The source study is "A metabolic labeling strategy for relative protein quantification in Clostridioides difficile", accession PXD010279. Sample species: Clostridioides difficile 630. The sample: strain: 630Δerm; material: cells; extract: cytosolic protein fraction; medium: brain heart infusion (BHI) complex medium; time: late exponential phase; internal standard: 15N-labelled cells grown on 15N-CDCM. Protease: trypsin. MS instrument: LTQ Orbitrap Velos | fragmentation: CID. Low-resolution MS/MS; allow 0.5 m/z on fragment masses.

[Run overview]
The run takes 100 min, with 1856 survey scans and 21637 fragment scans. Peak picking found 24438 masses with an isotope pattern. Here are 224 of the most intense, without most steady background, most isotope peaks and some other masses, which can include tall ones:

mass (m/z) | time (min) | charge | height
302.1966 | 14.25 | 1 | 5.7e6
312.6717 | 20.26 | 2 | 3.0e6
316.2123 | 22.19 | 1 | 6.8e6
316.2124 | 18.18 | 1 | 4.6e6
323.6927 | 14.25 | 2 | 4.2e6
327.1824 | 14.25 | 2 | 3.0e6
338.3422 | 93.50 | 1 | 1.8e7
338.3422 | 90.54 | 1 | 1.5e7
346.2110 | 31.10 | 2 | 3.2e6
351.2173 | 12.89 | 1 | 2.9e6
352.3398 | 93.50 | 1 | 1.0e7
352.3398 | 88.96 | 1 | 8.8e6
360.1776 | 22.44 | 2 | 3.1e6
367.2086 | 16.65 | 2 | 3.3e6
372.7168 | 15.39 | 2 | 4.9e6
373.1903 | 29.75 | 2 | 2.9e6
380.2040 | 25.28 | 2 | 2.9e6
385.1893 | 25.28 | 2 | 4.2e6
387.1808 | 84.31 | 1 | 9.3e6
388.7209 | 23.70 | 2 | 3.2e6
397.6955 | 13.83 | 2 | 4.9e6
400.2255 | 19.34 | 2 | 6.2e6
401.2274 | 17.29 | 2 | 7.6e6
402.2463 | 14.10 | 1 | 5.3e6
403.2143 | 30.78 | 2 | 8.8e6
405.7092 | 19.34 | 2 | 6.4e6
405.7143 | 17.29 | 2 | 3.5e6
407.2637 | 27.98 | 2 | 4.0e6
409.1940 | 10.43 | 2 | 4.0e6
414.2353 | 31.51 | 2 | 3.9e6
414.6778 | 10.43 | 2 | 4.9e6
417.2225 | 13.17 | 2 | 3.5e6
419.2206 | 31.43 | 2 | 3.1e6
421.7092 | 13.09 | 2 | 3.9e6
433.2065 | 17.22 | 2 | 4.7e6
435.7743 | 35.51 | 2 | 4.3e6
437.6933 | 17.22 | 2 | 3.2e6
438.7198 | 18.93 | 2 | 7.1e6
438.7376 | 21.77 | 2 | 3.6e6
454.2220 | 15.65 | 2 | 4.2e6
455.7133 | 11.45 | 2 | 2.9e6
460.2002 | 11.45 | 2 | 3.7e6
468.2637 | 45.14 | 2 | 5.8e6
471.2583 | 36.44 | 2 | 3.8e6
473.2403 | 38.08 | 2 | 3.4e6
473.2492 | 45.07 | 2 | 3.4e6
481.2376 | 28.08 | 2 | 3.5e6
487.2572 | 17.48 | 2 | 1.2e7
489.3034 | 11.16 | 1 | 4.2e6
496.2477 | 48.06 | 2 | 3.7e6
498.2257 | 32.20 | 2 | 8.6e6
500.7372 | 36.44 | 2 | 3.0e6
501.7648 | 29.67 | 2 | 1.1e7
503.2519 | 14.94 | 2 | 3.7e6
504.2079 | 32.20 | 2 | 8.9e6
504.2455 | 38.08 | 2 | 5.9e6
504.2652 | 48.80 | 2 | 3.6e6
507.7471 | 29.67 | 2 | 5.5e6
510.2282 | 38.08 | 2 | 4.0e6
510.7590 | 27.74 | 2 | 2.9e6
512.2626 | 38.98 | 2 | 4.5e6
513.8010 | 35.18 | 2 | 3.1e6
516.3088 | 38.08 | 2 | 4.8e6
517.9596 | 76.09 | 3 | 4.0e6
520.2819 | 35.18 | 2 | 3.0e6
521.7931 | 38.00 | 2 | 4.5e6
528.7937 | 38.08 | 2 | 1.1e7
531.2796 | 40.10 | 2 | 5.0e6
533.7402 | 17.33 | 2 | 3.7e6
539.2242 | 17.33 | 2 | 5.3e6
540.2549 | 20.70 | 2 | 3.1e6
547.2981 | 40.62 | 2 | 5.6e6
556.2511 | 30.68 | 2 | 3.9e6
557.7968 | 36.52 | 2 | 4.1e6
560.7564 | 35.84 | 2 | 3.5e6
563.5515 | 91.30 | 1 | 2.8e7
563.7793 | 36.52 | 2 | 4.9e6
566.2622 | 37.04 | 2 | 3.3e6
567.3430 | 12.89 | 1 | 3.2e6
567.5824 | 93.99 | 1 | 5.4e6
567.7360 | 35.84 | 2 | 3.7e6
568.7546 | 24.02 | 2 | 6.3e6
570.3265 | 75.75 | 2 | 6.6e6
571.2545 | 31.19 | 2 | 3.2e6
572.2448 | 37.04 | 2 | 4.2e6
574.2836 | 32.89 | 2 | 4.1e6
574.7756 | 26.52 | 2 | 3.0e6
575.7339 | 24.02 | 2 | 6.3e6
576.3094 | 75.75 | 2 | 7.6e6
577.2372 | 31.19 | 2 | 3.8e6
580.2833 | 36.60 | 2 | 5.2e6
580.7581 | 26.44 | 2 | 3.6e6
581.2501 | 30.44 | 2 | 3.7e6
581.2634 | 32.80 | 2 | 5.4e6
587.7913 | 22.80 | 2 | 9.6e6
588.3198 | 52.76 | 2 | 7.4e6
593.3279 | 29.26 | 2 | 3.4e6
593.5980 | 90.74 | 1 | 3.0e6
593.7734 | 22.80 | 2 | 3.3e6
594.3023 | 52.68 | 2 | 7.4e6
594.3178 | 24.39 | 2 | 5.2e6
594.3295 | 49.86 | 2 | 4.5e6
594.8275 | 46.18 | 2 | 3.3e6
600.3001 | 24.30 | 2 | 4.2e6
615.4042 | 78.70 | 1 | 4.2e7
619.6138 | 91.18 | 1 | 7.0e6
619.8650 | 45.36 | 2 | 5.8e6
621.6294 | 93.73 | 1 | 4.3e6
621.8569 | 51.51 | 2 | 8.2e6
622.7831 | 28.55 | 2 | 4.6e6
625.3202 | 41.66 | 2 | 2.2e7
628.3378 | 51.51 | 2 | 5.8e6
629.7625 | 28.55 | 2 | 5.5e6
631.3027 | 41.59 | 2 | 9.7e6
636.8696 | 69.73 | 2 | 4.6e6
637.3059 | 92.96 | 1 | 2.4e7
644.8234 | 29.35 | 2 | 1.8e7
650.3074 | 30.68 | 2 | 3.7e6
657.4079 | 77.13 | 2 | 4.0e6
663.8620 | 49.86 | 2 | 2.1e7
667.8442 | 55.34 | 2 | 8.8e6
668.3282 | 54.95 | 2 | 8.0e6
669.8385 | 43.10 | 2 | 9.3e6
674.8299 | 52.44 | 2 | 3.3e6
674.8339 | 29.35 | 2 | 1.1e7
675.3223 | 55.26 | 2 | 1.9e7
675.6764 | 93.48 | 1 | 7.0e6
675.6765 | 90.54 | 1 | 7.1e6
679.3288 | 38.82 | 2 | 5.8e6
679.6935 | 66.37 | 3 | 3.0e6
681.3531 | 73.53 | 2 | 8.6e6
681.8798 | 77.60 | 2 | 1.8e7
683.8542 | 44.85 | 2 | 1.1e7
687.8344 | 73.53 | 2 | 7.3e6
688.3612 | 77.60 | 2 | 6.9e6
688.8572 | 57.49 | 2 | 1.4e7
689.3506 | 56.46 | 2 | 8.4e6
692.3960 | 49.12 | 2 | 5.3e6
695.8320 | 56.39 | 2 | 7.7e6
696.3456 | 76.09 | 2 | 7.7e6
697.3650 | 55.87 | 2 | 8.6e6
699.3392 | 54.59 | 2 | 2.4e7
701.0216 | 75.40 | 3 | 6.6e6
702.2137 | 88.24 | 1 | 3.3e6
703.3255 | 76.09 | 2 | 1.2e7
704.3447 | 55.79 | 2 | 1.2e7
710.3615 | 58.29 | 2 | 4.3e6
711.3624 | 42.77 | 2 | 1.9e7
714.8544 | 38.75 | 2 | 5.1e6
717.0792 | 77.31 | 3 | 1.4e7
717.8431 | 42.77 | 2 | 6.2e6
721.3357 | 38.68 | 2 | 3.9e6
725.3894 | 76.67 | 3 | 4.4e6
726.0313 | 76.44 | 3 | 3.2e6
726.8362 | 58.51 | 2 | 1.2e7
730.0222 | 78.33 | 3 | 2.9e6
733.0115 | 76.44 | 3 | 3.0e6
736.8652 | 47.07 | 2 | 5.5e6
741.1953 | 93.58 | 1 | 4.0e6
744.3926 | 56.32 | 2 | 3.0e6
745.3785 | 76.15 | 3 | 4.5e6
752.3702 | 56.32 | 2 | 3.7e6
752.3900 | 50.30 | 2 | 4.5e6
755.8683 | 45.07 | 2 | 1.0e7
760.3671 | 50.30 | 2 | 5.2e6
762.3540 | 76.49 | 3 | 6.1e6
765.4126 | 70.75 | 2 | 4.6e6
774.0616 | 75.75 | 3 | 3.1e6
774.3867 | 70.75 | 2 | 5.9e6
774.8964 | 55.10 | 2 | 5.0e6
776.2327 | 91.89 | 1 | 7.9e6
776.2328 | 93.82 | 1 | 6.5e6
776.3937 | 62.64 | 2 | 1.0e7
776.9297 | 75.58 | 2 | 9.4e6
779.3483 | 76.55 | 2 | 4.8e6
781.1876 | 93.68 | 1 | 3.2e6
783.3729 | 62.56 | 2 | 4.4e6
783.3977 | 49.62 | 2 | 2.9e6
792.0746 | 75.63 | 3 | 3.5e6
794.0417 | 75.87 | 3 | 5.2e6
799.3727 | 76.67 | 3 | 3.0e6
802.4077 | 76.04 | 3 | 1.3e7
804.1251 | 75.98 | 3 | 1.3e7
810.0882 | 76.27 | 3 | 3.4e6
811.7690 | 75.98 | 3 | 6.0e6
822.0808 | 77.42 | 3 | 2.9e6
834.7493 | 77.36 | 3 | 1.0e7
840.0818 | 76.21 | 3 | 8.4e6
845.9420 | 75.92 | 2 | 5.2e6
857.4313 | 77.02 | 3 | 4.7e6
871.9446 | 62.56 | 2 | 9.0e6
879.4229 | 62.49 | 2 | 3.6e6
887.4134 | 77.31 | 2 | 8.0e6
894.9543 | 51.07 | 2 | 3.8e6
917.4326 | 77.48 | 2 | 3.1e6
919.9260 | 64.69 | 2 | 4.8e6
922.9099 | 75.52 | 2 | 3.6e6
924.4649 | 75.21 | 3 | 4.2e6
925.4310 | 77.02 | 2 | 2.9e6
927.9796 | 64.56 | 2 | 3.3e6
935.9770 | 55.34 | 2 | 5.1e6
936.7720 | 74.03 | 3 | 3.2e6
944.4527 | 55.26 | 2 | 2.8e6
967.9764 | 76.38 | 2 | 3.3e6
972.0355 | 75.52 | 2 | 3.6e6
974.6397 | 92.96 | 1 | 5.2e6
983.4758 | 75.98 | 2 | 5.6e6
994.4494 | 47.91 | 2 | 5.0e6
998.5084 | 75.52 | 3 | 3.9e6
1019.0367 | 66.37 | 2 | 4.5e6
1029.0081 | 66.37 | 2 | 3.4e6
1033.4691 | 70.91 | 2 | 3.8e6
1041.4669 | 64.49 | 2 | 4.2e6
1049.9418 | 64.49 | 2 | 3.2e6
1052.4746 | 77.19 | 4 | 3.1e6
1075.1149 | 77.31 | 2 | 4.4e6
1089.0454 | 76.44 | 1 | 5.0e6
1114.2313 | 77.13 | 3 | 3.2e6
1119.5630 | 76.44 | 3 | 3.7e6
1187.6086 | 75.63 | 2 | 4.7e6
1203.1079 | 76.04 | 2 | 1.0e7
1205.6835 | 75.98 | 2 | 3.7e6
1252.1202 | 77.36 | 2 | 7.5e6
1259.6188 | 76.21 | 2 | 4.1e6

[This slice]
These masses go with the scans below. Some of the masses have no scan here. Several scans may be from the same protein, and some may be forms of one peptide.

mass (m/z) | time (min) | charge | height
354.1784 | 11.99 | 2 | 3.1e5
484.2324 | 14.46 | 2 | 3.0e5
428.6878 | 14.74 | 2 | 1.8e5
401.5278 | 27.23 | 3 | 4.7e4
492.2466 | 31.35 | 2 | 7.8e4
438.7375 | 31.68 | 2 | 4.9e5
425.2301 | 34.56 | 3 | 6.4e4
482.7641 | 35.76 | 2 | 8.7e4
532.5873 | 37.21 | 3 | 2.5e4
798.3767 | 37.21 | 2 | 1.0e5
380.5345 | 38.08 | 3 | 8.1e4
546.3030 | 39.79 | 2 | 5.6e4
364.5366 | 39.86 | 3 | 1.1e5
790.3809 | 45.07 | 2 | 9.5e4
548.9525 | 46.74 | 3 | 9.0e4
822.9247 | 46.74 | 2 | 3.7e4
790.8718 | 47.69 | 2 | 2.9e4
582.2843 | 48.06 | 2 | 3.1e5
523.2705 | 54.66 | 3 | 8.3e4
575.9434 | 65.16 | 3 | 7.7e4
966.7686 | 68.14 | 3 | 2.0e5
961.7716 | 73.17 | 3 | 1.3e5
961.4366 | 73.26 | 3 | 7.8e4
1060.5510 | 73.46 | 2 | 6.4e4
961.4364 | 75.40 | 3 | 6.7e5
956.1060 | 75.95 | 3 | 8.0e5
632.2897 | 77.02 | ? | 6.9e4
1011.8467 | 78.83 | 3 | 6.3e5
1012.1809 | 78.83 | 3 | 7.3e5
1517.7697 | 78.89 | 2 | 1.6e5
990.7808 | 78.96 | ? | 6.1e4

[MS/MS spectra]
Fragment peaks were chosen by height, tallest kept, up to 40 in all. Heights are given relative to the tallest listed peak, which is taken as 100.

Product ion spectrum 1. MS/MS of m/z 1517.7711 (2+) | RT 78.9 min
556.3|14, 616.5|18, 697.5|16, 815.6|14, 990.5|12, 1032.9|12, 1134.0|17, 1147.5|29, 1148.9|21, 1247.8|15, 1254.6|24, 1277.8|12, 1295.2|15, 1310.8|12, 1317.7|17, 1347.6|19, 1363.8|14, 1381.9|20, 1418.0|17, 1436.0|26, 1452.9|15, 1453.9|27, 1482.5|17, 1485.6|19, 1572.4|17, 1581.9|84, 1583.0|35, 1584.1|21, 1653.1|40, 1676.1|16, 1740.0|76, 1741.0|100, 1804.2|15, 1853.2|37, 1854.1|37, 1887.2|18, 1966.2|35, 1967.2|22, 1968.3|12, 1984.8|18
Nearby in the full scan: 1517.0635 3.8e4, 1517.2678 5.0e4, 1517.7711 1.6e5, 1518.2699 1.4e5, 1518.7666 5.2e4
Interpreted peaks:
- 616.5: y5
- 1032.9: y9
- 1147.5: y10 +D
- 1581.9: y14
- 1653.1: y15 +A
- 1740.0: y16 +S
- 1853.2: y17 +L
- 1966.2: y18 +L
- 1134.0: y21++ +EGN
- 1254.6: y24++ +GIA
- 1310.8: y25++ +I
- 697.5: b7
- 1381.9: b14
- 1452.9: b15 +A
- 1887.2: b19
- 1277.8: b13-NH3
- 1363.8: b14-H2O
- 1436.0: b15-NH3
- 556.3: a6
- 1583.0: y14 iso1
- 1741.0: y16 iso1
- 1854.1: y17 iso1
- 1967.2: y18 iso1
Top candidate: EGNIIGIAEGNLLSAGDYVDEVTSNLIEK via the M+1 peak, strong
Source protein: Phosphatase (CD630_25610, Q182P9)

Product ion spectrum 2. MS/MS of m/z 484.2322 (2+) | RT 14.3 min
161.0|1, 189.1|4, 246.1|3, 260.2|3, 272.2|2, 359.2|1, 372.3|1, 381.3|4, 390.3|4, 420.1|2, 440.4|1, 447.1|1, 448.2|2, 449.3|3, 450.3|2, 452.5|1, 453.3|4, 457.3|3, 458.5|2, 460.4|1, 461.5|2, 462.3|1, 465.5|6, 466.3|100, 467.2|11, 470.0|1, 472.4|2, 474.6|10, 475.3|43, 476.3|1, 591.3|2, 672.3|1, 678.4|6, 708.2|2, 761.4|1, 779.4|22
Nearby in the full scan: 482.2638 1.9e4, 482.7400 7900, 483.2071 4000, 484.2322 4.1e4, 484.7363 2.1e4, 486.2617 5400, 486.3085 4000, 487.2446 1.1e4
Interpreted peaks:
- 260.2: y2 +IK
- 591.3: y5 +TDD
- 678.4: y6 +S
- 779.4: y7 +T
- 390.3: y7++
- 189.1: b2 +ST
- 708.2: b7
- 472.4: y4-H2O
- 381.3: y7-H2O++
- 272.2: b3-H2O
- 475.3: parent-H2O++
Top candidate: STTSTDDIK, very strong
Source protein: Phosphatase (CD630_25610, Q182P9)

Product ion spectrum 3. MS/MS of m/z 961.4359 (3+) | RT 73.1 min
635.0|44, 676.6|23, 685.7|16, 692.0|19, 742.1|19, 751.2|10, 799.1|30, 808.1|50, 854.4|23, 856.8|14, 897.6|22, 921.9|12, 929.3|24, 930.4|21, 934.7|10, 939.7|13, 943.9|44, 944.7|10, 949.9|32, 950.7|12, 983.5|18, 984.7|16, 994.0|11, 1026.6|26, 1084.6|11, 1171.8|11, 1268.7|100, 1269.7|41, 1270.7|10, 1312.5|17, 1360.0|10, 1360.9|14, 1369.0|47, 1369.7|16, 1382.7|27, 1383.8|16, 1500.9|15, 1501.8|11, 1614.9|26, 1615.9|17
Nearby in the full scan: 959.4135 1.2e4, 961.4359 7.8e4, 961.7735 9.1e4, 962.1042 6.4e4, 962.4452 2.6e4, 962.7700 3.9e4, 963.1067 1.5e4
Interpreted peaks:
- 854.4: y7
- 983.5: y8 +E
- 1084.6: y9 +T
- 1171.8: y10 +S
- 1382.7: y12 +NP
- 692.0: y12++
- 929.3: y17++
- 897.6: b8
- 1026.6: b9 +E
- 1369.7: b13
- 685.7: b13++
- 1500.9: b14 +M
- 751.2: b14++
- 856.8: b16++ +NP
- 1312.5: b24++
- 1369.0: b25++ +I
- 676.6: b13-H2O++
- 742.1: b14-H2O++
- 635.0: b12++ or y11++
- 799.1: b15-H2O++ or y14-H2O++
- 808.1: y14++ or b15++
- 1268.7: y11 or b12
- 1614.9: y14 or b15
- 1383.8: y12 iso1
- 1501.8: b14 iso1
Top candidate: DFGVDHIIEGGQTMNPSTEDFM[Oxidation]NAIK, very strong
Source protein: Phosphatase (CD630_25610, Q182P9)

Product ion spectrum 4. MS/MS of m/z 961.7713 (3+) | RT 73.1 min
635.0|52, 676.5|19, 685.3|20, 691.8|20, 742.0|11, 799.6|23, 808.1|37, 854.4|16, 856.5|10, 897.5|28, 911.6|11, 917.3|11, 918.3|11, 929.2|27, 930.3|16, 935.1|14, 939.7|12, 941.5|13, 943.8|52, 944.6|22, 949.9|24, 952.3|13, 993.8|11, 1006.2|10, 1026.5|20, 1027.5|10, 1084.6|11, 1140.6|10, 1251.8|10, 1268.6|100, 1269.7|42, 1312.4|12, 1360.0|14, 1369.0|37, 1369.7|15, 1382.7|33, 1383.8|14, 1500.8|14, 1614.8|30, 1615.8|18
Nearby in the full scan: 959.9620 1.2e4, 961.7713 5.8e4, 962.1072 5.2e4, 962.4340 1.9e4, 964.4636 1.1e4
Interpreted peaks:
- 854.4: y7
- 1084.6: y9 +TE
- 1382.7: y12 +NPS
- 929.2: y17++
- 993.8: y18++ +E
- 897.5: b8
- 1026.5: b9 +E
- 1140.6: b11 +GG
- 685.3: b13++ +QT
- 1500.8: b14 +M
- 856.5: b16++ +NP
- 1312.4: b24++
- 1369.0: b25++ +I
- 676.5: b13-H2O++
- 742.0: b14-H2O++
- 941.5: b18-H2O++
- 1006.2: b19-H2O++
- 635.0: b12++ or y11++
- 808.1: y14++ or b15++
- 1268.6: y11 or b12
- 1614.8: y14 or b15
- 1027.5: b9 iso1
- 1383.8: y12 iso1
Top candidate: DFGVDHIIEGGQTMNPSTEDFM[Oxidation]NAIK via the M+1 peak, very strong
Source protein: Phosphatase (CD630_25610, Q182P9)

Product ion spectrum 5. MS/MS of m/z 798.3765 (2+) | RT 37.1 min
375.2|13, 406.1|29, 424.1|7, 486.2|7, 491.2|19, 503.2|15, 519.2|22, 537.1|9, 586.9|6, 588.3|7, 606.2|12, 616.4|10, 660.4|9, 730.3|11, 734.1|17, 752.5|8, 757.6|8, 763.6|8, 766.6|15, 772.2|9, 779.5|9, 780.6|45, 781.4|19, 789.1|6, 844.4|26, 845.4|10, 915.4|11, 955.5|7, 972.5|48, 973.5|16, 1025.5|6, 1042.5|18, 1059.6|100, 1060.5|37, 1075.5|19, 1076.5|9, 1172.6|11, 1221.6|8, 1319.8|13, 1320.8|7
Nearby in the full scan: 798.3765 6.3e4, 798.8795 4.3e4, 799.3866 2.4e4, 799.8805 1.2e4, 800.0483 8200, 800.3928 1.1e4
Interpreted peaks:
- 375.2: y3 +NNK
- 503.2: y4 +Q
- 616.4: y5 +L
- 730.3: y6 +N
- 844.4: y7 +N
- 915.4: y8 +A
- 972.5: y9 +G
- 1059.6: y10 +S
- 1172.6: y11 +I
- 586.9: y11++
- 1319.8: y12 +F
- 660.4: y12++
- 734.1: y13++ +M[Oxidation]
- 424.1: b3 +EM[Oxidation]F
- 537.1: b4 +I
- 752.5: b7 +SGA
- 1221.6: b11
- 486.2: y4-NH3
- 955.5: y9-NH3
- 1042.5: y10-NH3
- 406.1: b3-H2O
- 519.2: b4-H2O
- 606.2: b5-H2O
- 1075.5: b10-H2O
- 845.4: y7 iso1
- 973.5: y9 iso1
- 1060.5: y10 iso1
- 1076.5: b10-H2O iso1
- 1320.8: y12 iso1
Top candidate: EM[Oxidation]FISGANNLQNNK, very strong
Source protein: Phosphatase (CD630_25610, Q182P9)

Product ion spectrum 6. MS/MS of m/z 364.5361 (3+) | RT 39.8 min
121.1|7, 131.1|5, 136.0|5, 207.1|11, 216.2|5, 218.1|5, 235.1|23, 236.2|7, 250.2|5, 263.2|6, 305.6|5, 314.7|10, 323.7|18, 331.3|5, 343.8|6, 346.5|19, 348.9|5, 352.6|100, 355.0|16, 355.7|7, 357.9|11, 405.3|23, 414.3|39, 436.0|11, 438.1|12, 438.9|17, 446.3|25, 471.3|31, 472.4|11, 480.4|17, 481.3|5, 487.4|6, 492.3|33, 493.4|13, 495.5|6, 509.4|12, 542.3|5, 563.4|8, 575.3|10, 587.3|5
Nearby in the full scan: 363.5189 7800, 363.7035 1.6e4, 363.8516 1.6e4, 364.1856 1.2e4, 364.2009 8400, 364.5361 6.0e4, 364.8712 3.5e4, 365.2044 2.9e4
Interpreted peaks:
- 218.1: y2 +AK
- 331.3: y3 +L
- 446.3: y4 +D
- 575.3: y5 +E
- 438.9: y8++ +LST
- 216.2: b2 +SK
- 323.7: b6++
- 438.1: b8++ +DL
- 314.7: b6-H2O++
Top candidate: SKLSTEDLAK, very strong
Source protein: Phosphatase (CD630_25610, Q182P9)

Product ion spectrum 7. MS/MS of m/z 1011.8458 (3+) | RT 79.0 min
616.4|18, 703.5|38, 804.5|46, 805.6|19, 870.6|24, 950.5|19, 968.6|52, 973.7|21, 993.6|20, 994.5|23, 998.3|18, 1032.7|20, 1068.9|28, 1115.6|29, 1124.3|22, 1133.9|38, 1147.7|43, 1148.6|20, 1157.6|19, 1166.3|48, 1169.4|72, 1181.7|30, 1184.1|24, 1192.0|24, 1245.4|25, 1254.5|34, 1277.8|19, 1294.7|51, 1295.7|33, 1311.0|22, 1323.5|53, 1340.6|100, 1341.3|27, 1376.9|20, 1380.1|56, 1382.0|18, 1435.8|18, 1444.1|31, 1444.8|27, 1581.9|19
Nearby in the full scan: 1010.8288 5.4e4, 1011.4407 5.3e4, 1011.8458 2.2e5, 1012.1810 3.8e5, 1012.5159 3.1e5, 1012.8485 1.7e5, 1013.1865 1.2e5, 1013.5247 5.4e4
Interpreted peaks:
- 616.4: y5
- 703.5: y6 +S
- 804.5: y7 +T
- 1032.7: y9 +EV
- 1147.7: y10 +D
- 1581.9: y14
- 870.6: y16++ +SA
- 1133.9: y21++
- 1169.4: y22++ +A
- 1254.5: y24++ +GI
- 1311.0: y25++ +I
- 1181.7: b12
- 1294.7: b13 +L
- 1382.0: b14 +S
- 1115.6: b22++
- 1166.3: b23++ +T
- 1323.5: b26++ +SNL
- 1380.1: b27++ +I
- 1245.4: y24-H2O++
- 1277.8: b13-NH3
- 1444.1: b28++ or y28-H2O++
- 805.6: y7 iso1
- 1148.6: y10 iso1
- 1295.7: b13 iso1
Top candidate: EGNIIGIAEGNLLSAGDYVDEVTSNLIEK, very strong
Source protein: Phosphatase (CD630_25610, Q182P9)

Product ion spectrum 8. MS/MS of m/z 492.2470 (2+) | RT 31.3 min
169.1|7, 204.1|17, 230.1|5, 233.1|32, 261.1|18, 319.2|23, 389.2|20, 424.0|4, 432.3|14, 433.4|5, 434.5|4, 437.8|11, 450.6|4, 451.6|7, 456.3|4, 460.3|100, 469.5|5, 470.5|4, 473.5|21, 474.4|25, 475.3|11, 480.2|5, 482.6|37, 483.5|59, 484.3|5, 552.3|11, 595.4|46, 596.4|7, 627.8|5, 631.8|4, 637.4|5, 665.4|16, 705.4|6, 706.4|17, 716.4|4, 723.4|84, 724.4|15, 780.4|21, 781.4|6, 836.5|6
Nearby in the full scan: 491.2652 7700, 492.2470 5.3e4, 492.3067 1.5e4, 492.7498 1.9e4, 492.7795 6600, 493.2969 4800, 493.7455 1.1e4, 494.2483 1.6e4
Interpreted peaks:
- 204.1: y2 +GK
- 319.2: y3 +D
- 432.3: y4 +I
- 595.4: y5 +Y
- 723.4: y6 +Q
- 836.5: y7 +I
- 261.1: b2 +M[Oxidation]I
- 389.2: b3 +Q
- 552.3: b4 +Y
- 665.4: b5 +I
- 780.4: b6 +D
- 705.4: y6-H2O
- 706.4: y6-NH3
- 233.1: a2
- 637.4: a5
- 483.5: parent-H2O++
- 433.4: y4 iso1
- 596.4: y5 iso1
- 724.4: y6 iso1
- 781.4: b6 iso1
Top candidate: M[Oxidation]IQYIDGK, very strong
Source protein: Phosphatase (CD630_25610, Q182P9)

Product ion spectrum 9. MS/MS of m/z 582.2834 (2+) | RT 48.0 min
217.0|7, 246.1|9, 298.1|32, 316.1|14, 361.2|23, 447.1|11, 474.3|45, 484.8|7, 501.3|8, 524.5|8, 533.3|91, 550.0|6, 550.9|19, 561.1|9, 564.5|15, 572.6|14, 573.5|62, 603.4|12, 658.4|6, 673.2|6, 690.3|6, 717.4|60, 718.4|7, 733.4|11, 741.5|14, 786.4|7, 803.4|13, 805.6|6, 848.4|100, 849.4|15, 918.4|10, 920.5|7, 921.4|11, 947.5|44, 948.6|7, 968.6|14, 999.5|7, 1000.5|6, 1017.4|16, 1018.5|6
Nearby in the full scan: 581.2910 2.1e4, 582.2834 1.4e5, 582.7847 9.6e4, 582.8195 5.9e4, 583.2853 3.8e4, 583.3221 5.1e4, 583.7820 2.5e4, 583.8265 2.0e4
Interpreted peaks:
- 246.1: y2 +VK
- 361.2: y3 +D
- 474.3: y4 +I
- 603.4: y5 +E
- 717.4: y6 +N
- 848.4: y7 +M
- 947.5: y8 +V
- 217.0: b2 +DT
- 316.1: b3 +V
- 447.1: b4 +M
- 690.3: b6 +NE
- 803.4: b7 +I
- 918.4: b8 +D
- 1017.4: b9 +V
- 298.1: b3-H2O
- 673.2: b6-NH3
- 786.4: b7-NH3
- 999.5: b9-H2O
- 573.5: parent-H2O++
- 718.4: y6 iso1
- 849.4: y7 iso1
- 948.6: y8 iso1
- 1018.5: b9 iso1
Top candidate: DTVMNEIDVK, very strong
Source protein: Phosphatase (CD630_25610, Q182P9)

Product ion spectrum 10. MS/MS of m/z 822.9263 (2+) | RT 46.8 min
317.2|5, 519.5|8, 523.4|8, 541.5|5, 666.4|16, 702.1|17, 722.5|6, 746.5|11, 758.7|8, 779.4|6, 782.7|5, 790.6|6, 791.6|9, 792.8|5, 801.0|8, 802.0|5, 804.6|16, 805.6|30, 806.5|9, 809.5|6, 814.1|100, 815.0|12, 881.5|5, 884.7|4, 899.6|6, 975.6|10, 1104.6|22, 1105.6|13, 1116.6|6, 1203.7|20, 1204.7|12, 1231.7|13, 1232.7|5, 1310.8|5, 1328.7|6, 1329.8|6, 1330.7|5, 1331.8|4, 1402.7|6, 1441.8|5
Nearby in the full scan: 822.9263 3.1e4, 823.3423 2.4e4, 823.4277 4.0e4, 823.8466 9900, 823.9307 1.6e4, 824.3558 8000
Interpreted peaks:
- 317.2: y3 +IGK
- 519.5: y5 +SD
- 746.5: y7 +NI
- 975.6: y9 +ND
- 1104.6: y10 +E
- 1203.7: y11 +V
- 666.4: y12++ +K
- 1402.7: y13 +A
- 702.1: y13++
- 758.7: y14++ +L
- 541.5: b5
- 899.6: b8 +END
- 1328.7: b12
- 1441.8: b13 +I
- 523.4: b5-H2O
- 881.5: b8-H2O
- 1310.8: b12-H2O
- 814.1: parent-H2O++
- 1105.6: y10 iso1
- 1204.7: y11 iso1
- 1329.8: b12 iso1
Top candidate: ELAKVENDNISDIGK, very strong
Source protein: Phosphatase (CD630_25610, Q182P9)

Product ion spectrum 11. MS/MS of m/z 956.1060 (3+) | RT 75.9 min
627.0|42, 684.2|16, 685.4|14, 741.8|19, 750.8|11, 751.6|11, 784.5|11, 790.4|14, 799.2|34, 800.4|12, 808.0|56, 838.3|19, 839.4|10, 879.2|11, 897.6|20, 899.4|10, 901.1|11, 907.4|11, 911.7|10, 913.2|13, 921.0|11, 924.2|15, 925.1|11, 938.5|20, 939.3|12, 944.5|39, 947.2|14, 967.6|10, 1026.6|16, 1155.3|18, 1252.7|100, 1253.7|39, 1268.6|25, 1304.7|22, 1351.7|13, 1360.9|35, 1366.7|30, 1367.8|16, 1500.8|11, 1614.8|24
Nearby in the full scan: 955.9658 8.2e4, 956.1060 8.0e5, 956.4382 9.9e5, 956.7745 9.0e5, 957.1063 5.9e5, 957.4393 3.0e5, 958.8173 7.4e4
Against scan 3, this peptide measures about 15.99 Da lighter. Recurring here: that scan's b8, b9, b13++, b14 and b14++. Moved by the same mass, divided by the ion's charge: that scan's b25++ to 1360.9, y7 to 838.3, y8 to 967.6, y12 to 1366.7, y12++ to 684.2.
Interpreted peaks:
- 838.3: y7
- 967.6: y8 +E
- 1252.7: y11 +PST
- 627.0: y11++
- 1366.7: y12 +N
- 684.2: y12++
- 921.0: y17++
- 784.5: b7
- 897.6: b8 +I
- 1026.6: b9 +E
- 685.4: b13++
- 1500.8: b14 +M
- 750.8: b14++
- 1614.8: b15 +N
- 808.0: b15++
- 1360.9: b25++
- 1268.6: b12 or b23++
- 1351.7: b25-H2O++ or b13-H2O
- 839.4: y7 iso1
- 1253.7: y11 iso1
- 1367.8: y12 iso1
Top candidate: DFGVDHIIEGGQTMNPSTEDFMNAIK, strong
Source protein: Phosphatase (CD630_25610, Q182P9)

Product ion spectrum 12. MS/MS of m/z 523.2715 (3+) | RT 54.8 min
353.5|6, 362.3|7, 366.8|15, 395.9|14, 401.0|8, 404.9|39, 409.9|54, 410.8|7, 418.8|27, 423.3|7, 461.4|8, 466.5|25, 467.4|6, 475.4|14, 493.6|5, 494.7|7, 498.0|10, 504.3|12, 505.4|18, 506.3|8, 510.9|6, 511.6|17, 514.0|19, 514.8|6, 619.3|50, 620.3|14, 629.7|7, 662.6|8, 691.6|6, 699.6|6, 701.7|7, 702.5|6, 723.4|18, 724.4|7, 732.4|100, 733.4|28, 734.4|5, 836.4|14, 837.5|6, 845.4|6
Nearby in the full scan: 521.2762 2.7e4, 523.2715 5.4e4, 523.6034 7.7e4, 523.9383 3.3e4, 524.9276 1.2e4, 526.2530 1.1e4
Interpreted peaks:
- 504.3: y4
- 619.3: y5 +D
- 732.4: y6 +L
- 366.8: y6++
- 845.4: y7 +L
- 423.3: y7++
- 723.4: b6
- 836.4: b7 +L
- 418.8: b7++
- 475.4: b8++ +L
- 409.9: b7-H2O++
- 620.3: y5 iso1
- 724.4: b6 iso1
- 733.4: y6 iso1
- 837.5: b7 iso1
Top candidate: LQHENTLLDVEEK, strong
Source protein: Phosphatase (CD630_25610, Q182P9)

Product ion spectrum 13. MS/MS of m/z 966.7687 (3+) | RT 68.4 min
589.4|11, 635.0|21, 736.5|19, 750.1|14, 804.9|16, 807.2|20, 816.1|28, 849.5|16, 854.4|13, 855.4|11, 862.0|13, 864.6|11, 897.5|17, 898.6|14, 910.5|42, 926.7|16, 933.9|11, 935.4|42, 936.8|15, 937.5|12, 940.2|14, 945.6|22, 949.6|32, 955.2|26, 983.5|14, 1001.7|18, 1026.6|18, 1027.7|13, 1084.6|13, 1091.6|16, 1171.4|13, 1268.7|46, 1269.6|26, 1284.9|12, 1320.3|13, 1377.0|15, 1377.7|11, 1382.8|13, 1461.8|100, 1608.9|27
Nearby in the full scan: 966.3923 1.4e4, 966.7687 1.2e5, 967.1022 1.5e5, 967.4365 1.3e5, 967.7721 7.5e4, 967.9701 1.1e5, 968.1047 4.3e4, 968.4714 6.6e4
Compared with scan 3, this peptide measures about 16.00 Da heavier. Shared peaks include scan 3's b8, b9, y7, y8, y9, y10 and y12. Shifted by that mass, divided by the ion's charge: scan 3's b16++ to 864.6, b24++ to 1320.3, b25++ to 1377.0.
Interpreted peaks:
- 854.4: y7
- 983.5: y8 +E
- 1084.6: y9 +T
- 1171.4: y10 +S
- 1382.8: y12 +NP
- 1001.7: y18++
- 897.5: b8
- 1026.6: b9 +E
- 864.6: b16++
- 1284.9: b23++
- 1320.3: b24++ +A
- 1377.0: b25++ +I
- 750.1: b14-H2O++
- 949.6: b18-H2O++
- 635.0: b12++ or y11++
- 816.1: y14++ or b15++
- 1268.7: y11 or b12
- 1027.7: b9 iso1
Top candidate: DFGVDHIIEGGQTM[Oxidation]NPSTEDFM[Oxidation]NAIK, strong
Source protein: Phosphatase (CD630_25610, Q182P9)

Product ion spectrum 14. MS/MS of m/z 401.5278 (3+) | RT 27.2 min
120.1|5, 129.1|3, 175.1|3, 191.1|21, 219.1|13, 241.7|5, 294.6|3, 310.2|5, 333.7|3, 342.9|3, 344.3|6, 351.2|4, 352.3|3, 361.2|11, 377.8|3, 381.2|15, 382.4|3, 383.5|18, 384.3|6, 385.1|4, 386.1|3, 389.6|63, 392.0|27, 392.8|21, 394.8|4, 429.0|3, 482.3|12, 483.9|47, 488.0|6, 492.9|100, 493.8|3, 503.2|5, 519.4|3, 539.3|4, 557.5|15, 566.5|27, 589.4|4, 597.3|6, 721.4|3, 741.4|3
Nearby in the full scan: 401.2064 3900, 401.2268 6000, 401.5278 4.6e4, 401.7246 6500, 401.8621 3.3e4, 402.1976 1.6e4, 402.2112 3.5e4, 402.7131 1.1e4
Interpreted peaks:
- 310.2: y2 +YK
- 381.2: y3 +A
- 482.3: y4 +T
- 241.7: y4++
- 597.3: y5 +D
- 342.9: y6++ +S
- 741.4: y7 +G
- 492.9: y9++ +KN[Deamidated]
- 566.5: y10++ +F
- 219.1: b2 +AF
- 519.4: b5 +KN[Deamidated]G
- 721.4: b7 +SD
- 361.2: b7++
- 483.9: y9-H2O++
- 557.5: y10-H2O++
- 191.1: a2 or y3++
- 120.1: immonium F
- 382.4: y3 iso1
Top candidate: AFKN[Deamidated]GSDTAYK, very strong
Source protein: Phosphatase (CD630_25610, Q182P9)

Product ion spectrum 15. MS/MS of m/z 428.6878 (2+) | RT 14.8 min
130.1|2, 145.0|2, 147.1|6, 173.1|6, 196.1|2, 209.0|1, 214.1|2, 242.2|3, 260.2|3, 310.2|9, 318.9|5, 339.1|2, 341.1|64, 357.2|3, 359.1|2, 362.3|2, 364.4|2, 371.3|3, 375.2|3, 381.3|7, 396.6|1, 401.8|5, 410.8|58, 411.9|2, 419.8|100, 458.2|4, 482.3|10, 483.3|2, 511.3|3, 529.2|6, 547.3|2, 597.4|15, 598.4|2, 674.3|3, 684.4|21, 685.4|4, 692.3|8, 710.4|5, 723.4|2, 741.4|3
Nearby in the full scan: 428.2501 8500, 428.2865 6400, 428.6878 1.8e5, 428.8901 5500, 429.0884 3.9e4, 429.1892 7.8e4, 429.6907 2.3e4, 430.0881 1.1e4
Compared with scan 14, the neutral mass is about 346.20 Da lighter. Recurring here: scan 14's y2, y3, y4, y5 and y7. Moved by the same mass: that scan's b5 to 173.1 (b2 here), b7 to 375.2 (b4 here).
Interpreted peaks:
- 147.1: y1 +K
- 310.2: y2 +Y
- 381.3: y3 +A
- 482.3: y4 +T
- 597.4: y5 +D
- 684.4: y6 +S
- 741.4: y7 +G
- 371.3: y7++
- 173.1: b2 +N[Deamidated]G
- 260.2: b3 +S
- 375.2: b4 +D
- 547.3: b6 +TA
- 710.4: b7 +Y
- 242.2: b3-H2O
- 357.2: b4-H2O
- 458.2: b5-H2O
- 529.2: b6-H2O
- 692.3: b7-H2O
- 419.8: parent-H2O++
- 483.3: y4 iso1
- 598.4: y5 iso1
- 685.4: y6 iso1
Top candidate: N[Deamidated]GSDTAYK, very strong
Source protein: Phosphatase (CD630_25610, Q182P9)

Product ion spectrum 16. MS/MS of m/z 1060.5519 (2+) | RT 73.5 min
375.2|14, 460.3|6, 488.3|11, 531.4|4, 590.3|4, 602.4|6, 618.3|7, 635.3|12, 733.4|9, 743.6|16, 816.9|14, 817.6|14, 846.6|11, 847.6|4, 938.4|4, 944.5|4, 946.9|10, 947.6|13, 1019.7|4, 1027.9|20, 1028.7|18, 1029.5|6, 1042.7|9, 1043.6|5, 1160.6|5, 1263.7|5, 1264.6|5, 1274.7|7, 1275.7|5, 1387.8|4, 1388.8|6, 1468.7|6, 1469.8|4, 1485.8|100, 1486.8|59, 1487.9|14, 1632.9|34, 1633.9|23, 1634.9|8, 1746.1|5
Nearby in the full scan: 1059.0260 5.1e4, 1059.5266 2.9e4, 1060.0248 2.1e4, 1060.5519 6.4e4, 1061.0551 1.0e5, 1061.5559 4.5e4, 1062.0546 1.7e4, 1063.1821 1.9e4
Interpreted peaks:
- 531.4: y5
- 602.4: y6 +A
- 733.4: y7 +M
- 1160.6: y11
- 1388.8: y13 +NN
- 1485.8: y14 +P
- 743.6: y14++
- 1632.9: y15 +F
- 816.9: y15++
- 1746.1: y16 +I
- 946.9: y17++ +F
- 375.2: b3 +NIF
- 488.3: b4 +I
- 635.3: b5 +F
- 1387.8: b12
- 1468.7: y14-NH3
- 618.3: b5-NH3
- 846.6: y8 or b7
- 1469.8: y14-NH3 iso1
- 1486.8: y14 iso1
- 1633.9: y15 iso1
Top candidate: NIFIFPNNSNIIMAANQAK, very strong
Source protein: Phosphatase (CD630_25610, Q182P9)

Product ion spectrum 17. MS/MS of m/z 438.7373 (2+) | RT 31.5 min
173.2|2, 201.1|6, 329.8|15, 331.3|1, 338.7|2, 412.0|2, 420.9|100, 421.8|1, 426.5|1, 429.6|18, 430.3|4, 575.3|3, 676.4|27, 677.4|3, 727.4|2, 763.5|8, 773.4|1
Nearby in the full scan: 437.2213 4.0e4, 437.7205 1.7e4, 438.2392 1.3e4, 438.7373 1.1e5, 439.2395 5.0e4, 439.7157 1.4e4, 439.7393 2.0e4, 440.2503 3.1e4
Interpreted peaks:
- 331.3: y3 +LAK
- 575.3: y5 +ED
- 676.4: y6 +T
- 763.5: y7 +S
- 329.8: y6-H2O++
- 173.2: a2
- 429.6: parent-H2O++
- 677.4: y6 iso1
Top candidate: LSTEDLAK, very strong
Source protein: Phosphatase (CD630_25610, Q182P9)

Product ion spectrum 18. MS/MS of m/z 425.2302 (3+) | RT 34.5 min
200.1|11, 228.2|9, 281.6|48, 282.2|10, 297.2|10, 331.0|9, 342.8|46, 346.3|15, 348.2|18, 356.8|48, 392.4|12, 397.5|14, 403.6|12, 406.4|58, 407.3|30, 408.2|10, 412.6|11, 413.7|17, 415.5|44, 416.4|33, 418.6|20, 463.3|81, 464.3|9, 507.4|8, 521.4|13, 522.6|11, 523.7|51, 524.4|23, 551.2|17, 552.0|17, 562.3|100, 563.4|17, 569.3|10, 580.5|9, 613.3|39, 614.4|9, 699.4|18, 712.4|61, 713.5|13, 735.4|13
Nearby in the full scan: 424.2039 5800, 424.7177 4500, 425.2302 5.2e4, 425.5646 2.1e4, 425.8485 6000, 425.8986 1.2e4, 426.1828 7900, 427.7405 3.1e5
Interpreted peaks:
- 348.2: y4
- 463.3: y5 +D
- 562.3: y6 +V
- 281.6: y6++
- 523.7: y11++
- 580.5: y12++ +L
- 228.2: b2 +NL
- 613.3: b6
- 712.4: b7 +V
- 356.8: b7++
- 406.4: b8++ +V
- 507.4: b10++ +DS
- 200.1: a2
- 464.3: y5 iso1
- 563.4: y6 iso1
- 614.4: b6 iso1
- 713.5: b7 iso1
Top candidate: NLKEAGVVDSGGK, very strong
Source protein: Phosphatase (CD630_25610, Q182P9)

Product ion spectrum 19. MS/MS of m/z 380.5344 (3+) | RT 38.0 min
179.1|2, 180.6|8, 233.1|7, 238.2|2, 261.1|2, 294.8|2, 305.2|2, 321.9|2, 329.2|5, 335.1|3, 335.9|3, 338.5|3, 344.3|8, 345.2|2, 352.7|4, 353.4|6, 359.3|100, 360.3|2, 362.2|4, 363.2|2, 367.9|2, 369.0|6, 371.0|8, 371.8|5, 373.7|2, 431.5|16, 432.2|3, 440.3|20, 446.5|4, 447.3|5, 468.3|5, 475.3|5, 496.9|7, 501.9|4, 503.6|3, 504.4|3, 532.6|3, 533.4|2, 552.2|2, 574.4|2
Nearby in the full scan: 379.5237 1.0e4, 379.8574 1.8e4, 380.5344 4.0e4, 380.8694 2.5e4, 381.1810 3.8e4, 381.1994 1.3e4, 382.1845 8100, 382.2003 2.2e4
Compared with scan 8, the neutral mass is about 156.10 Da heavier. The peaks in common include scan 8's b2 and b4. Moved by the same mass: that scan's y3 to 475.3 (y4 here).
Interpreted peaks:
- 180.6: y3++ +GKR
- 475.3: y4 +D
- 238.2: y4++
- 440.3: y7++ +QYI
- 261.1: b2 +M[Oxidation]I
- 552.2: b4 +QY
- 233.1: a2
- 431.5: y7-H2O++ or y7-NH3++
Top candidate: M[Oxidation]IQYIDGKR, very strong
Source protein: Phosphatase (CD630_25610, Q182P9)

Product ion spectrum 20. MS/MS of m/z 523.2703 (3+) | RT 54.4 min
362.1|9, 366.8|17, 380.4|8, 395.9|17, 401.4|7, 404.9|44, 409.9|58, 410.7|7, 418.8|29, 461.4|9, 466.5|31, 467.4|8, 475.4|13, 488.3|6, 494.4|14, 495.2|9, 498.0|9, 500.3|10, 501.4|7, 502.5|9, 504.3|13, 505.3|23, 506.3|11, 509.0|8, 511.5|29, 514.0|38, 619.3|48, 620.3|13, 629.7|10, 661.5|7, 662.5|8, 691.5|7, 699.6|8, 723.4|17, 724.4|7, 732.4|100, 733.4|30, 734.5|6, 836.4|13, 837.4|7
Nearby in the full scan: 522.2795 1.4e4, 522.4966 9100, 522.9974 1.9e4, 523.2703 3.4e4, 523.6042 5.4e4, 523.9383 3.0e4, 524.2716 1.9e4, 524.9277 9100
Same precursor as scan 12 and at about the same time. Shared peaks include scan 12's b6, b7, b7++, b8++, y4, y5, y6 and y6++.
Interpreted peaks:
- 504.3: y4
- 619.3: y5 +D
- 732.4: y6 +L
- 366.8: y6++
- 723.4: b6
- 836.4: b7 +L
- 418.8: b7++
- 475.4: b8++ +L
- 409.9: b7-H2O++
- 466.5: b8-H2O++
- 362.1: b6++ or b3-NH3
- 620.3: y5 iso1
- 724.4: b6 iso1
- 733.4: y6 iso1
- 837.4: b7 iso1
Top candidate: LQHENTLLDVEEK, strong
Source protein: Phosphatase (CD630_25610, Q182P9)

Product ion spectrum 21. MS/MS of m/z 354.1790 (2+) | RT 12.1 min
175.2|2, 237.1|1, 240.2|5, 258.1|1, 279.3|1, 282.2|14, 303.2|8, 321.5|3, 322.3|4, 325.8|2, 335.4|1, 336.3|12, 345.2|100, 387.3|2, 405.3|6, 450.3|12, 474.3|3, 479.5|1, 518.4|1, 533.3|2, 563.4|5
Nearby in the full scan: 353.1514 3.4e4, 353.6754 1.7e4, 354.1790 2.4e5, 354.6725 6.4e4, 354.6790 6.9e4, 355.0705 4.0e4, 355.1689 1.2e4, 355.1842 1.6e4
Interpreted peaks:
- 175.2: y1 +R
- 303.2: y3 +GA
- 450.3: y4 +M[Oxidation]
- 563.4: y5 +L
- 282.2: y5++
- 325.8: y6++ +S
- 405.3: b4
- 533.3: b6 +GA
- 240.2: b3-H2O
- 387.3: b4-H2O
- 345.2: parent-H2O++
Top candidate: GSLM[Oxidation]GAR, very strong
Source protein: Phosphatase (CD630_25610, Q182P9)

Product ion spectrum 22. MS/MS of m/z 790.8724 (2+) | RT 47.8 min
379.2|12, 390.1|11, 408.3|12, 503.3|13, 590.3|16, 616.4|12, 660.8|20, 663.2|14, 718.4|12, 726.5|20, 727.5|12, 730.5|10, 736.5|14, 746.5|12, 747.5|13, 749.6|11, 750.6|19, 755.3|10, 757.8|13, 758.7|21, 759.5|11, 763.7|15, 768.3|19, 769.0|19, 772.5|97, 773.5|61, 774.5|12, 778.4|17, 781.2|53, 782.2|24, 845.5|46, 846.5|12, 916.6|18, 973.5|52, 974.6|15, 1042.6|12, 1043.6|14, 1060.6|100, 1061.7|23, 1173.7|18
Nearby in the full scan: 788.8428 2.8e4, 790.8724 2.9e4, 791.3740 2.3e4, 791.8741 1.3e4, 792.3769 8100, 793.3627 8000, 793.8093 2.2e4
Relative to scan 5, the neutral mass is about 15.01 Da lighter. Shared peaks include that scan's y5 and y6. Shifted by that mass, divided by the ion's charge: that scan's y13++ to 726.5.
Interpreted peaks:
- 616.4: y5
- 730.5: y6 +N
- 845.5: y7 +N[Deamidated]
- 916.6: y8 +A
- 973.5: y9 +G
- 1060.6: y10 +S
- 1173.7: y11 +I
- 726.5: y13++ +MF
- 408.3: b3 +EMF
- 736.5: b7
- 1042.6: y10-H2O
- 1043.6: y10-NH3
- 390.1: b3-H2O
- 590.3: b5-H2O
- 718.4: b7-H2O
- 503.3: y4 or b4-H2O
- 846.5: y7 iso1
- 974.6: y9 iso1
- 1061.7: y10 iso1
Top candidate: EMFISGAN[Deamidated]NLQNNK, strong; EMFISGANN[Deamidated]LQNNK, very weak
Too few site-determining ions to place the modification firmly.
Source protein: Phosphatase (CD630_25610, Q182P9)

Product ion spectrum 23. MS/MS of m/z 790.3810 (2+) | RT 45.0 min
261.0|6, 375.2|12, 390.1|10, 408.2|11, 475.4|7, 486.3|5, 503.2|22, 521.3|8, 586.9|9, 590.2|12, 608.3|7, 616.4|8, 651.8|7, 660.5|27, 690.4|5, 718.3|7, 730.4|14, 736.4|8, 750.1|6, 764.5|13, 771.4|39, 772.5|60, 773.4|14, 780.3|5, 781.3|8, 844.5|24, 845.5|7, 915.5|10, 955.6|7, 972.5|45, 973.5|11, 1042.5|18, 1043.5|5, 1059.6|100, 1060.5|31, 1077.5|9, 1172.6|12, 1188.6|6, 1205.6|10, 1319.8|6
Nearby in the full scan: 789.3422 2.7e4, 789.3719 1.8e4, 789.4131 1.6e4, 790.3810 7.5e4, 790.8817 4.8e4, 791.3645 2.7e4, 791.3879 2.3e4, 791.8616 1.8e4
Relative to scan 22, the neutral mass is about 0.98 Da lighter. The peaks in common include that scan's b3, b7, y5 and y6.
Interpreted peaks:
- 375.2: y3 +NNK
- 616.4: y5 +LQ
- 730.4: y6 +N
- 844.5: y7 +N
- 915.5: y8 +A
- 972.5: y9 +G
- 1059.6: y10 +S
- 1172.6: y11 +I
- 586.9: y11++
- 660.5: y12++ +F
- 261.0: b2 +EM
- 408.2: b3 +F
- 521.3: b4 +I
- 608.3: b5 +S
- 736.4: b7 +GA
- 1077.5: b10 +NNL
- 1205.6: b11 +Q
- 486.3: y4-NH3
- 955.6: y9-NH3
- 1042.5: y10-NH3
- 390.1: b3-H2O
- 590.2: b5-H2O
- 718.3: b7-H2O
- 1188.6: b11-NH3
- 503.2: b4-H2O or y4
- 845.5: y7 iso1
- 973.5: y9 iso1
- 1043.5: y10-NH3 iso1
- 1060.5: y10 iso1
Top candidate: EMFISGANNLQNNK, very strong
Source protein: Phosphatase (CD630_25610, Q182P9)

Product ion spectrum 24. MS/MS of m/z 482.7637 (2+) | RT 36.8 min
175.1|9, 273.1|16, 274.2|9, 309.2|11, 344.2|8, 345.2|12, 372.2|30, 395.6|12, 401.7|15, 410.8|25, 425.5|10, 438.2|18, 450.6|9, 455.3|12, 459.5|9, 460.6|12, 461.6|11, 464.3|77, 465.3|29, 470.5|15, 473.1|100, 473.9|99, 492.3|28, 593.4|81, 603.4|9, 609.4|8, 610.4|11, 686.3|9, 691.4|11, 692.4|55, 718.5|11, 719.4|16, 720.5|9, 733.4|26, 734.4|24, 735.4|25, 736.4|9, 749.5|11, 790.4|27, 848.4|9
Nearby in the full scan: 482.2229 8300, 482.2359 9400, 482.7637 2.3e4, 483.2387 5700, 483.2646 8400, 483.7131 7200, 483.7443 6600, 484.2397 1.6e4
Interpreted peaks:
- 175.1: y1 +R
- 274.2: y2 +V
- 345.2: y3 +A
- 492.3: y4 +F
- 593.4: y5 +T
- 692.4: y6 +V
- 410.8: y7++ +Q
- 273.1: b3 +SGQ
- 372.2: b4 +V
- 473.1: b5 +T
- 691.4: b7 +FA
- 790.4: b8 +V
- 455.3: b5-H2O
- 344.2: a4
- 473.9: parent-H2O++
Top candidate: SGQVTFAVR, very strong
Source protein: Phosphatase (CD630_25610, Q182P9)

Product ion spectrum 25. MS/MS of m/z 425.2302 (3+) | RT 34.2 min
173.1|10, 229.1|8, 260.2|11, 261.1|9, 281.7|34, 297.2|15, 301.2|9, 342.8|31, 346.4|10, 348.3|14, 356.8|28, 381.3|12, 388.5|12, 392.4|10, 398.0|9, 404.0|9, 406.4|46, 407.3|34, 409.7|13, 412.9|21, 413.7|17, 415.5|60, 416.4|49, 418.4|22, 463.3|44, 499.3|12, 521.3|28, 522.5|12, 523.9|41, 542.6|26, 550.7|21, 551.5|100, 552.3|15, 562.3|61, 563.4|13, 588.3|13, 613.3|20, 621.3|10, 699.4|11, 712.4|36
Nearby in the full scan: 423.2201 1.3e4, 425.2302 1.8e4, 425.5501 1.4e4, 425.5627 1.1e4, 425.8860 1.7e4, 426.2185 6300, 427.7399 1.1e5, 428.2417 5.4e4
The same precursor as scan 18 and at about the same time. The peaks in common include scan 18's b7, b7++, b8++, y4, y5, y6, y6++ and y11++.
Interpreted peaks:
- 261.1: y3 +GGK
- 348.3: y4 +S
- 463.3: y5 +D
- 562.3: y6 +V
- 281.7: y6++
- 523.9: y11++
- 613.3: b6
- 712.4: b7 +V
- 356.8: b7++
- 406.4: b8++ +V
- 563.4: y6 iso1
Top candidate: NLKEAGVVDSGGK, very strong
Source protein: Phosphatase (CD630_25610, Q182P9)

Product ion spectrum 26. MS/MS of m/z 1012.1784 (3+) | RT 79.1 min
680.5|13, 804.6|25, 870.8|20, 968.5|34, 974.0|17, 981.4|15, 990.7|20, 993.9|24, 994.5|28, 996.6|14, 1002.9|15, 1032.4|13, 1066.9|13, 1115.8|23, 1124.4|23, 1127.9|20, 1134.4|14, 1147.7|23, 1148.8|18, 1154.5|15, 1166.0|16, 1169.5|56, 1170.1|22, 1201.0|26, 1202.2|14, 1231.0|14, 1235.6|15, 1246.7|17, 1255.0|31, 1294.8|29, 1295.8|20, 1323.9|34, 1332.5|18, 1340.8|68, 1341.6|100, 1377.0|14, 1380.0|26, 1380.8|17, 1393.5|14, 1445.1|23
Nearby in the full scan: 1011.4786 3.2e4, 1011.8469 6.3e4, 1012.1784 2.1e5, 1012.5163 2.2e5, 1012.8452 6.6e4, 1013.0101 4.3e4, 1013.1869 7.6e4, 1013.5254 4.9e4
Interpreted peaks:
- 1147.7: y10
- 1246.7: y11 +V
- 870.8: y16++
- 1134.4: y21++
- 1169.5: y22++ +A
- 1255.0: y24++ +GI
- 1066.9: b21++
- 1323.9: b26++
- 680.5: b7-NH3
- 804.6: y7 or b17-H2O++
- 1148.8: y10 iso1
Top candidate: EGNIIGIAEGN[Deamidated]LLSAGDYVDEVTSNLIEK, very weak; EGNIIGIAEGNLLSAGDYVDEVTSNLIEK via the M+1 peak, very weak; EGN[Deamidated]IIGIAEGNLLSAGDYVDEVTSNLIEK, very weak
Source protein: Phosphatase (CD630_25610, Q182P9), if the peptide is right

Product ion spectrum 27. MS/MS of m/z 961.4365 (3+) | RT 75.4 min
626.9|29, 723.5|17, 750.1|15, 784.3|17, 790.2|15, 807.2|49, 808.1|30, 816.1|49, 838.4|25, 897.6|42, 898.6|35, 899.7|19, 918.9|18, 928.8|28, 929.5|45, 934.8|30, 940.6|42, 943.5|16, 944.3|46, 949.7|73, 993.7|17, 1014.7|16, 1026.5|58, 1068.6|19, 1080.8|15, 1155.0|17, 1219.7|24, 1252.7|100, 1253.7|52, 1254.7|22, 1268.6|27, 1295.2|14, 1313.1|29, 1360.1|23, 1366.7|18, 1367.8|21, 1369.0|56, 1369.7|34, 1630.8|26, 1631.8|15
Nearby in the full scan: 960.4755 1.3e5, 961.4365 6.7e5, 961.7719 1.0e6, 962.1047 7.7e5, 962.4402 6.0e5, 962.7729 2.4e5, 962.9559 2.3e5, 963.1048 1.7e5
The same precursor as scan 3, but 2 min later. A modification may sit on another residue here, which would move the fragments between the two sites. Shared peaks include that scan's b8, b9, b25++ and y17++.
Interpreted peaks:
- 723.5: y6
- 838.4: y7 +D
- 1068.6: y9 +TE
- 1252.7: y11 +PS
- 626.9: y11++
- 1366.7: y12 +N
- 928.8: y17++
- 993.7: y18++ +E
- 784.3: b7
- 897.6: b8 +I
- 1026.5: b9 +E
- 1268.6: b12 +GGQ
- 1630.8: b15 +TM[Oxidation]N
- 816.1: b15++
- 1080.8: b20++
- 1219.7: b22++ +FM
- 1369.0: b25++ +NAI
- 750.1: b14-H2O++
- 1253.7: y11 iso1
- 1631.8: b15 iso1
Top candidate: DFGVDHIIEGGQTM[Oxidation]NPSTEDFMNAIK, strong
Source protein: Phosphatase (CD630_25610, Q182P9)

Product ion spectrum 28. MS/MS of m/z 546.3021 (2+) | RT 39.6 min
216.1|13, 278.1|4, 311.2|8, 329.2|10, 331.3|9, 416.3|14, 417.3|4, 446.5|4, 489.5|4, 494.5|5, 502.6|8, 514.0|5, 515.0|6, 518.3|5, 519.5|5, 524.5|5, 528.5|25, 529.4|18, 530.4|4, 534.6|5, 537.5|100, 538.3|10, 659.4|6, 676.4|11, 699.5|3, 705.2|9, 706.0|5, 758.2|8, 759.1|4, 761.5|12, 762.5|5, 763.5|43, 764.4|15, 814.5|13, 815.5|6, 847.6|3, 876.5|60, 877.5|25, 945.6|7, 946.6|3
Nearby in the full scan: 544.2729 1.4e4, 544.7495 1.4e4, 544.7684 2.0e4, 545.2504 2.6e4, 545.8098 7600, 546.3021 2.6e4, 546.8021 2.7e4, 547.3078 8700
The same neutral mass as scan 6, in a different charge state and at about the same time. The peaks in common include that scan's b2, y3 and y4.
Interpreted peaks:
- 331.3: y3 +LAK
- 446.5: y4 +D
- 676.4: y6 +TE
- 763.5: y7 +S
- 876.5: y8 +L
- 216.1: b2 +SK
- 329.2: b3 +L
- 416.3: b4 +S
- 761.5: b7 +TED
- 945.6: b9 +LA
- 659.4: y6-NH3
- 311.2: b3-H2O
- 537.5: parent-H2O++
- 417.3: b4 iso1
- 762.5: b7 iso1
- 764.4: y7 iso1
- 877.5: y8 iso1
- 946.6: b9 iso1
Top candidate: SKLSTEDLAK, very strong
Source protein: Phosphatase (CD630_25610, Q182P9)

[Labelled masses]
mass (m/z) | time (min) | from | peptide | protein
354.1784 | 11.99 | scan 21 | GSLM[Oxidation]GAR | Phosphatase (Q182P9)
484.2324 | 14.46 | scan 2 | STTSTDDIK | Phosphatase (Q182P9)
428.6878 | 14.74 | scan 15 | N[Deamidated]GSDTAYK | Phosphatase (Q182P9)
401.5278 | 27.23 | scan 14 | AFKN[Deamidated]GSDTAYK | Phosphatase (Q182P9)
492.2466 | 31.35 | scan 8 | M[Oxidation]IQYIDGK | Phosphatase (Q182P9)
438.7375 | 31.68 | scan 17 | LSTEDLAK | Phosphatase (Q182P9)
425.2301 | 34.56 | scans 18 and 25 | NLKEAGVVDSGGK | Phosphatase (Q182P9)
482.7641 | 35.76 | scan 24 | SGQVTFAVR | Phosphatase (Q182P9)
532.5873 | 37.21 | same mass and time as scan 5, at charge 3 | EM[Oxidation]FISGANNLQNNK | Phosphatase (Q182P9)
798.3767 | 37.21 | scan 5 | EM[Oxidation]FISGANNLQNNK | Phosphatase (Q182P9)
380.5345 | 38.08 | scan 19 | M[Oxidation]IQYIDGKR | Phosphatase (Q182P9)
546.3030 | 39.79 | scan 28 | SKLSTEDLAK | Phosphatase (Q182P9)
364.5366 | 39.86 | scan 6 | SKLSTEDLAK | Phosphatase (Q182P9)
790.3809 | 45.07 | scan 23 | EMFISGANNLQNNK | Phosphatase (Q182P9)
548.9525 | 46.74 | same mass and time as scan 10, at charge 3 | ELAKVENDNISDIGK | Phosphatase (Q182P9)
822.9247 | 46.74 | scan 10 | ELAKVENDNISDIGK | Phosphatase (Q182P9)
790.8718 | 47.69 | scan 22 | EMFISGAN[Deamidated]NLQNNK (site uncertain) | Phosphatase (Q182P9)
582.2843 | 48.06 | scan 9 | DTVMNEIDVK | Phosphatase (Q182P9)
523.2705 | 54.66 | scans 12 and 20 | LQHENTLLDVEEK | Phosphatase (Q182P9)
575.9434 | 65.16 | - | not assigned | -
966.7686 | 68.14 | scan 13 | DFGVDHIIEGGQTM[Oxidation]NPSTEDFM[Oxidation]NAIK | Phosphatase (Q182P9)
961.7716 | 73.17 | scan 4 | DFGVDHIIEGGQTMNPSTEDFM[Oxidation]NAIK via the M+1 peak | Phosphatase (Q182P9)
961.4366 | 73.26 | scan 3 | DFGVDHIIEGGQTMNPSTEDFM[Oxidation]NAIK | Phosphatase (Q182P9)
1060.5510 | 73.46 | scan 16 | NIFIFPNNSNIIMAANQAK | Phosphatase (Q182P9)
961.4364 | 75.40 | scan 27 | DFGVDHIIEGGQTM[Oxidation]NPSTEDFMNAIK | Phosphatase (Q182P9)
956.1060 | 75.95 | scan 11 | DFGVDHIIEGGQTMNPSTEDFMNAIK | Phosphatase (Q182P9)
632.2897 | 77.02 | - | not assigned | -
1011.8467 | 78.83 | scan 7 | EGNIIGIAEGNLLSAGDYVDEVTSNLIEK | Phosphatase (Q182P9)
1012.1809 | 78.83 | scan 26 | EGNIIGIAEGN[Deamidated]LLSAGDYVDEVTSNLIEK (only a guess) | Phosphatase (Q182P9), if the peptide is right
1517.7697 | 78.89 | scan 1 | EGNIIGIAEGNLLSAGDYVDEVTSNLIEK via the M+1 peak | Phosphatase (Q182P9)
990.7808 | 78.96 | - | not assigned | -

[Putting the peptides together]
- Scans 1, 2, 3, 4, 5, 6, 7, 8, 9, 10, 11, 12, 13, 14, 15, 16, 17, 18, 19, 20, 21, 22, 23, 24, 25, 27 and 28: 17 peptides of Phosphatase (CD630_25610, Q182P9). These scans cover residues 1-9, 12-25, 55-69, 74-80, 102-122, 177-189, 227-235, 306-318, 349-374, 380-398 and 445-492 of its 547 residues. Scan 26 may belong here too.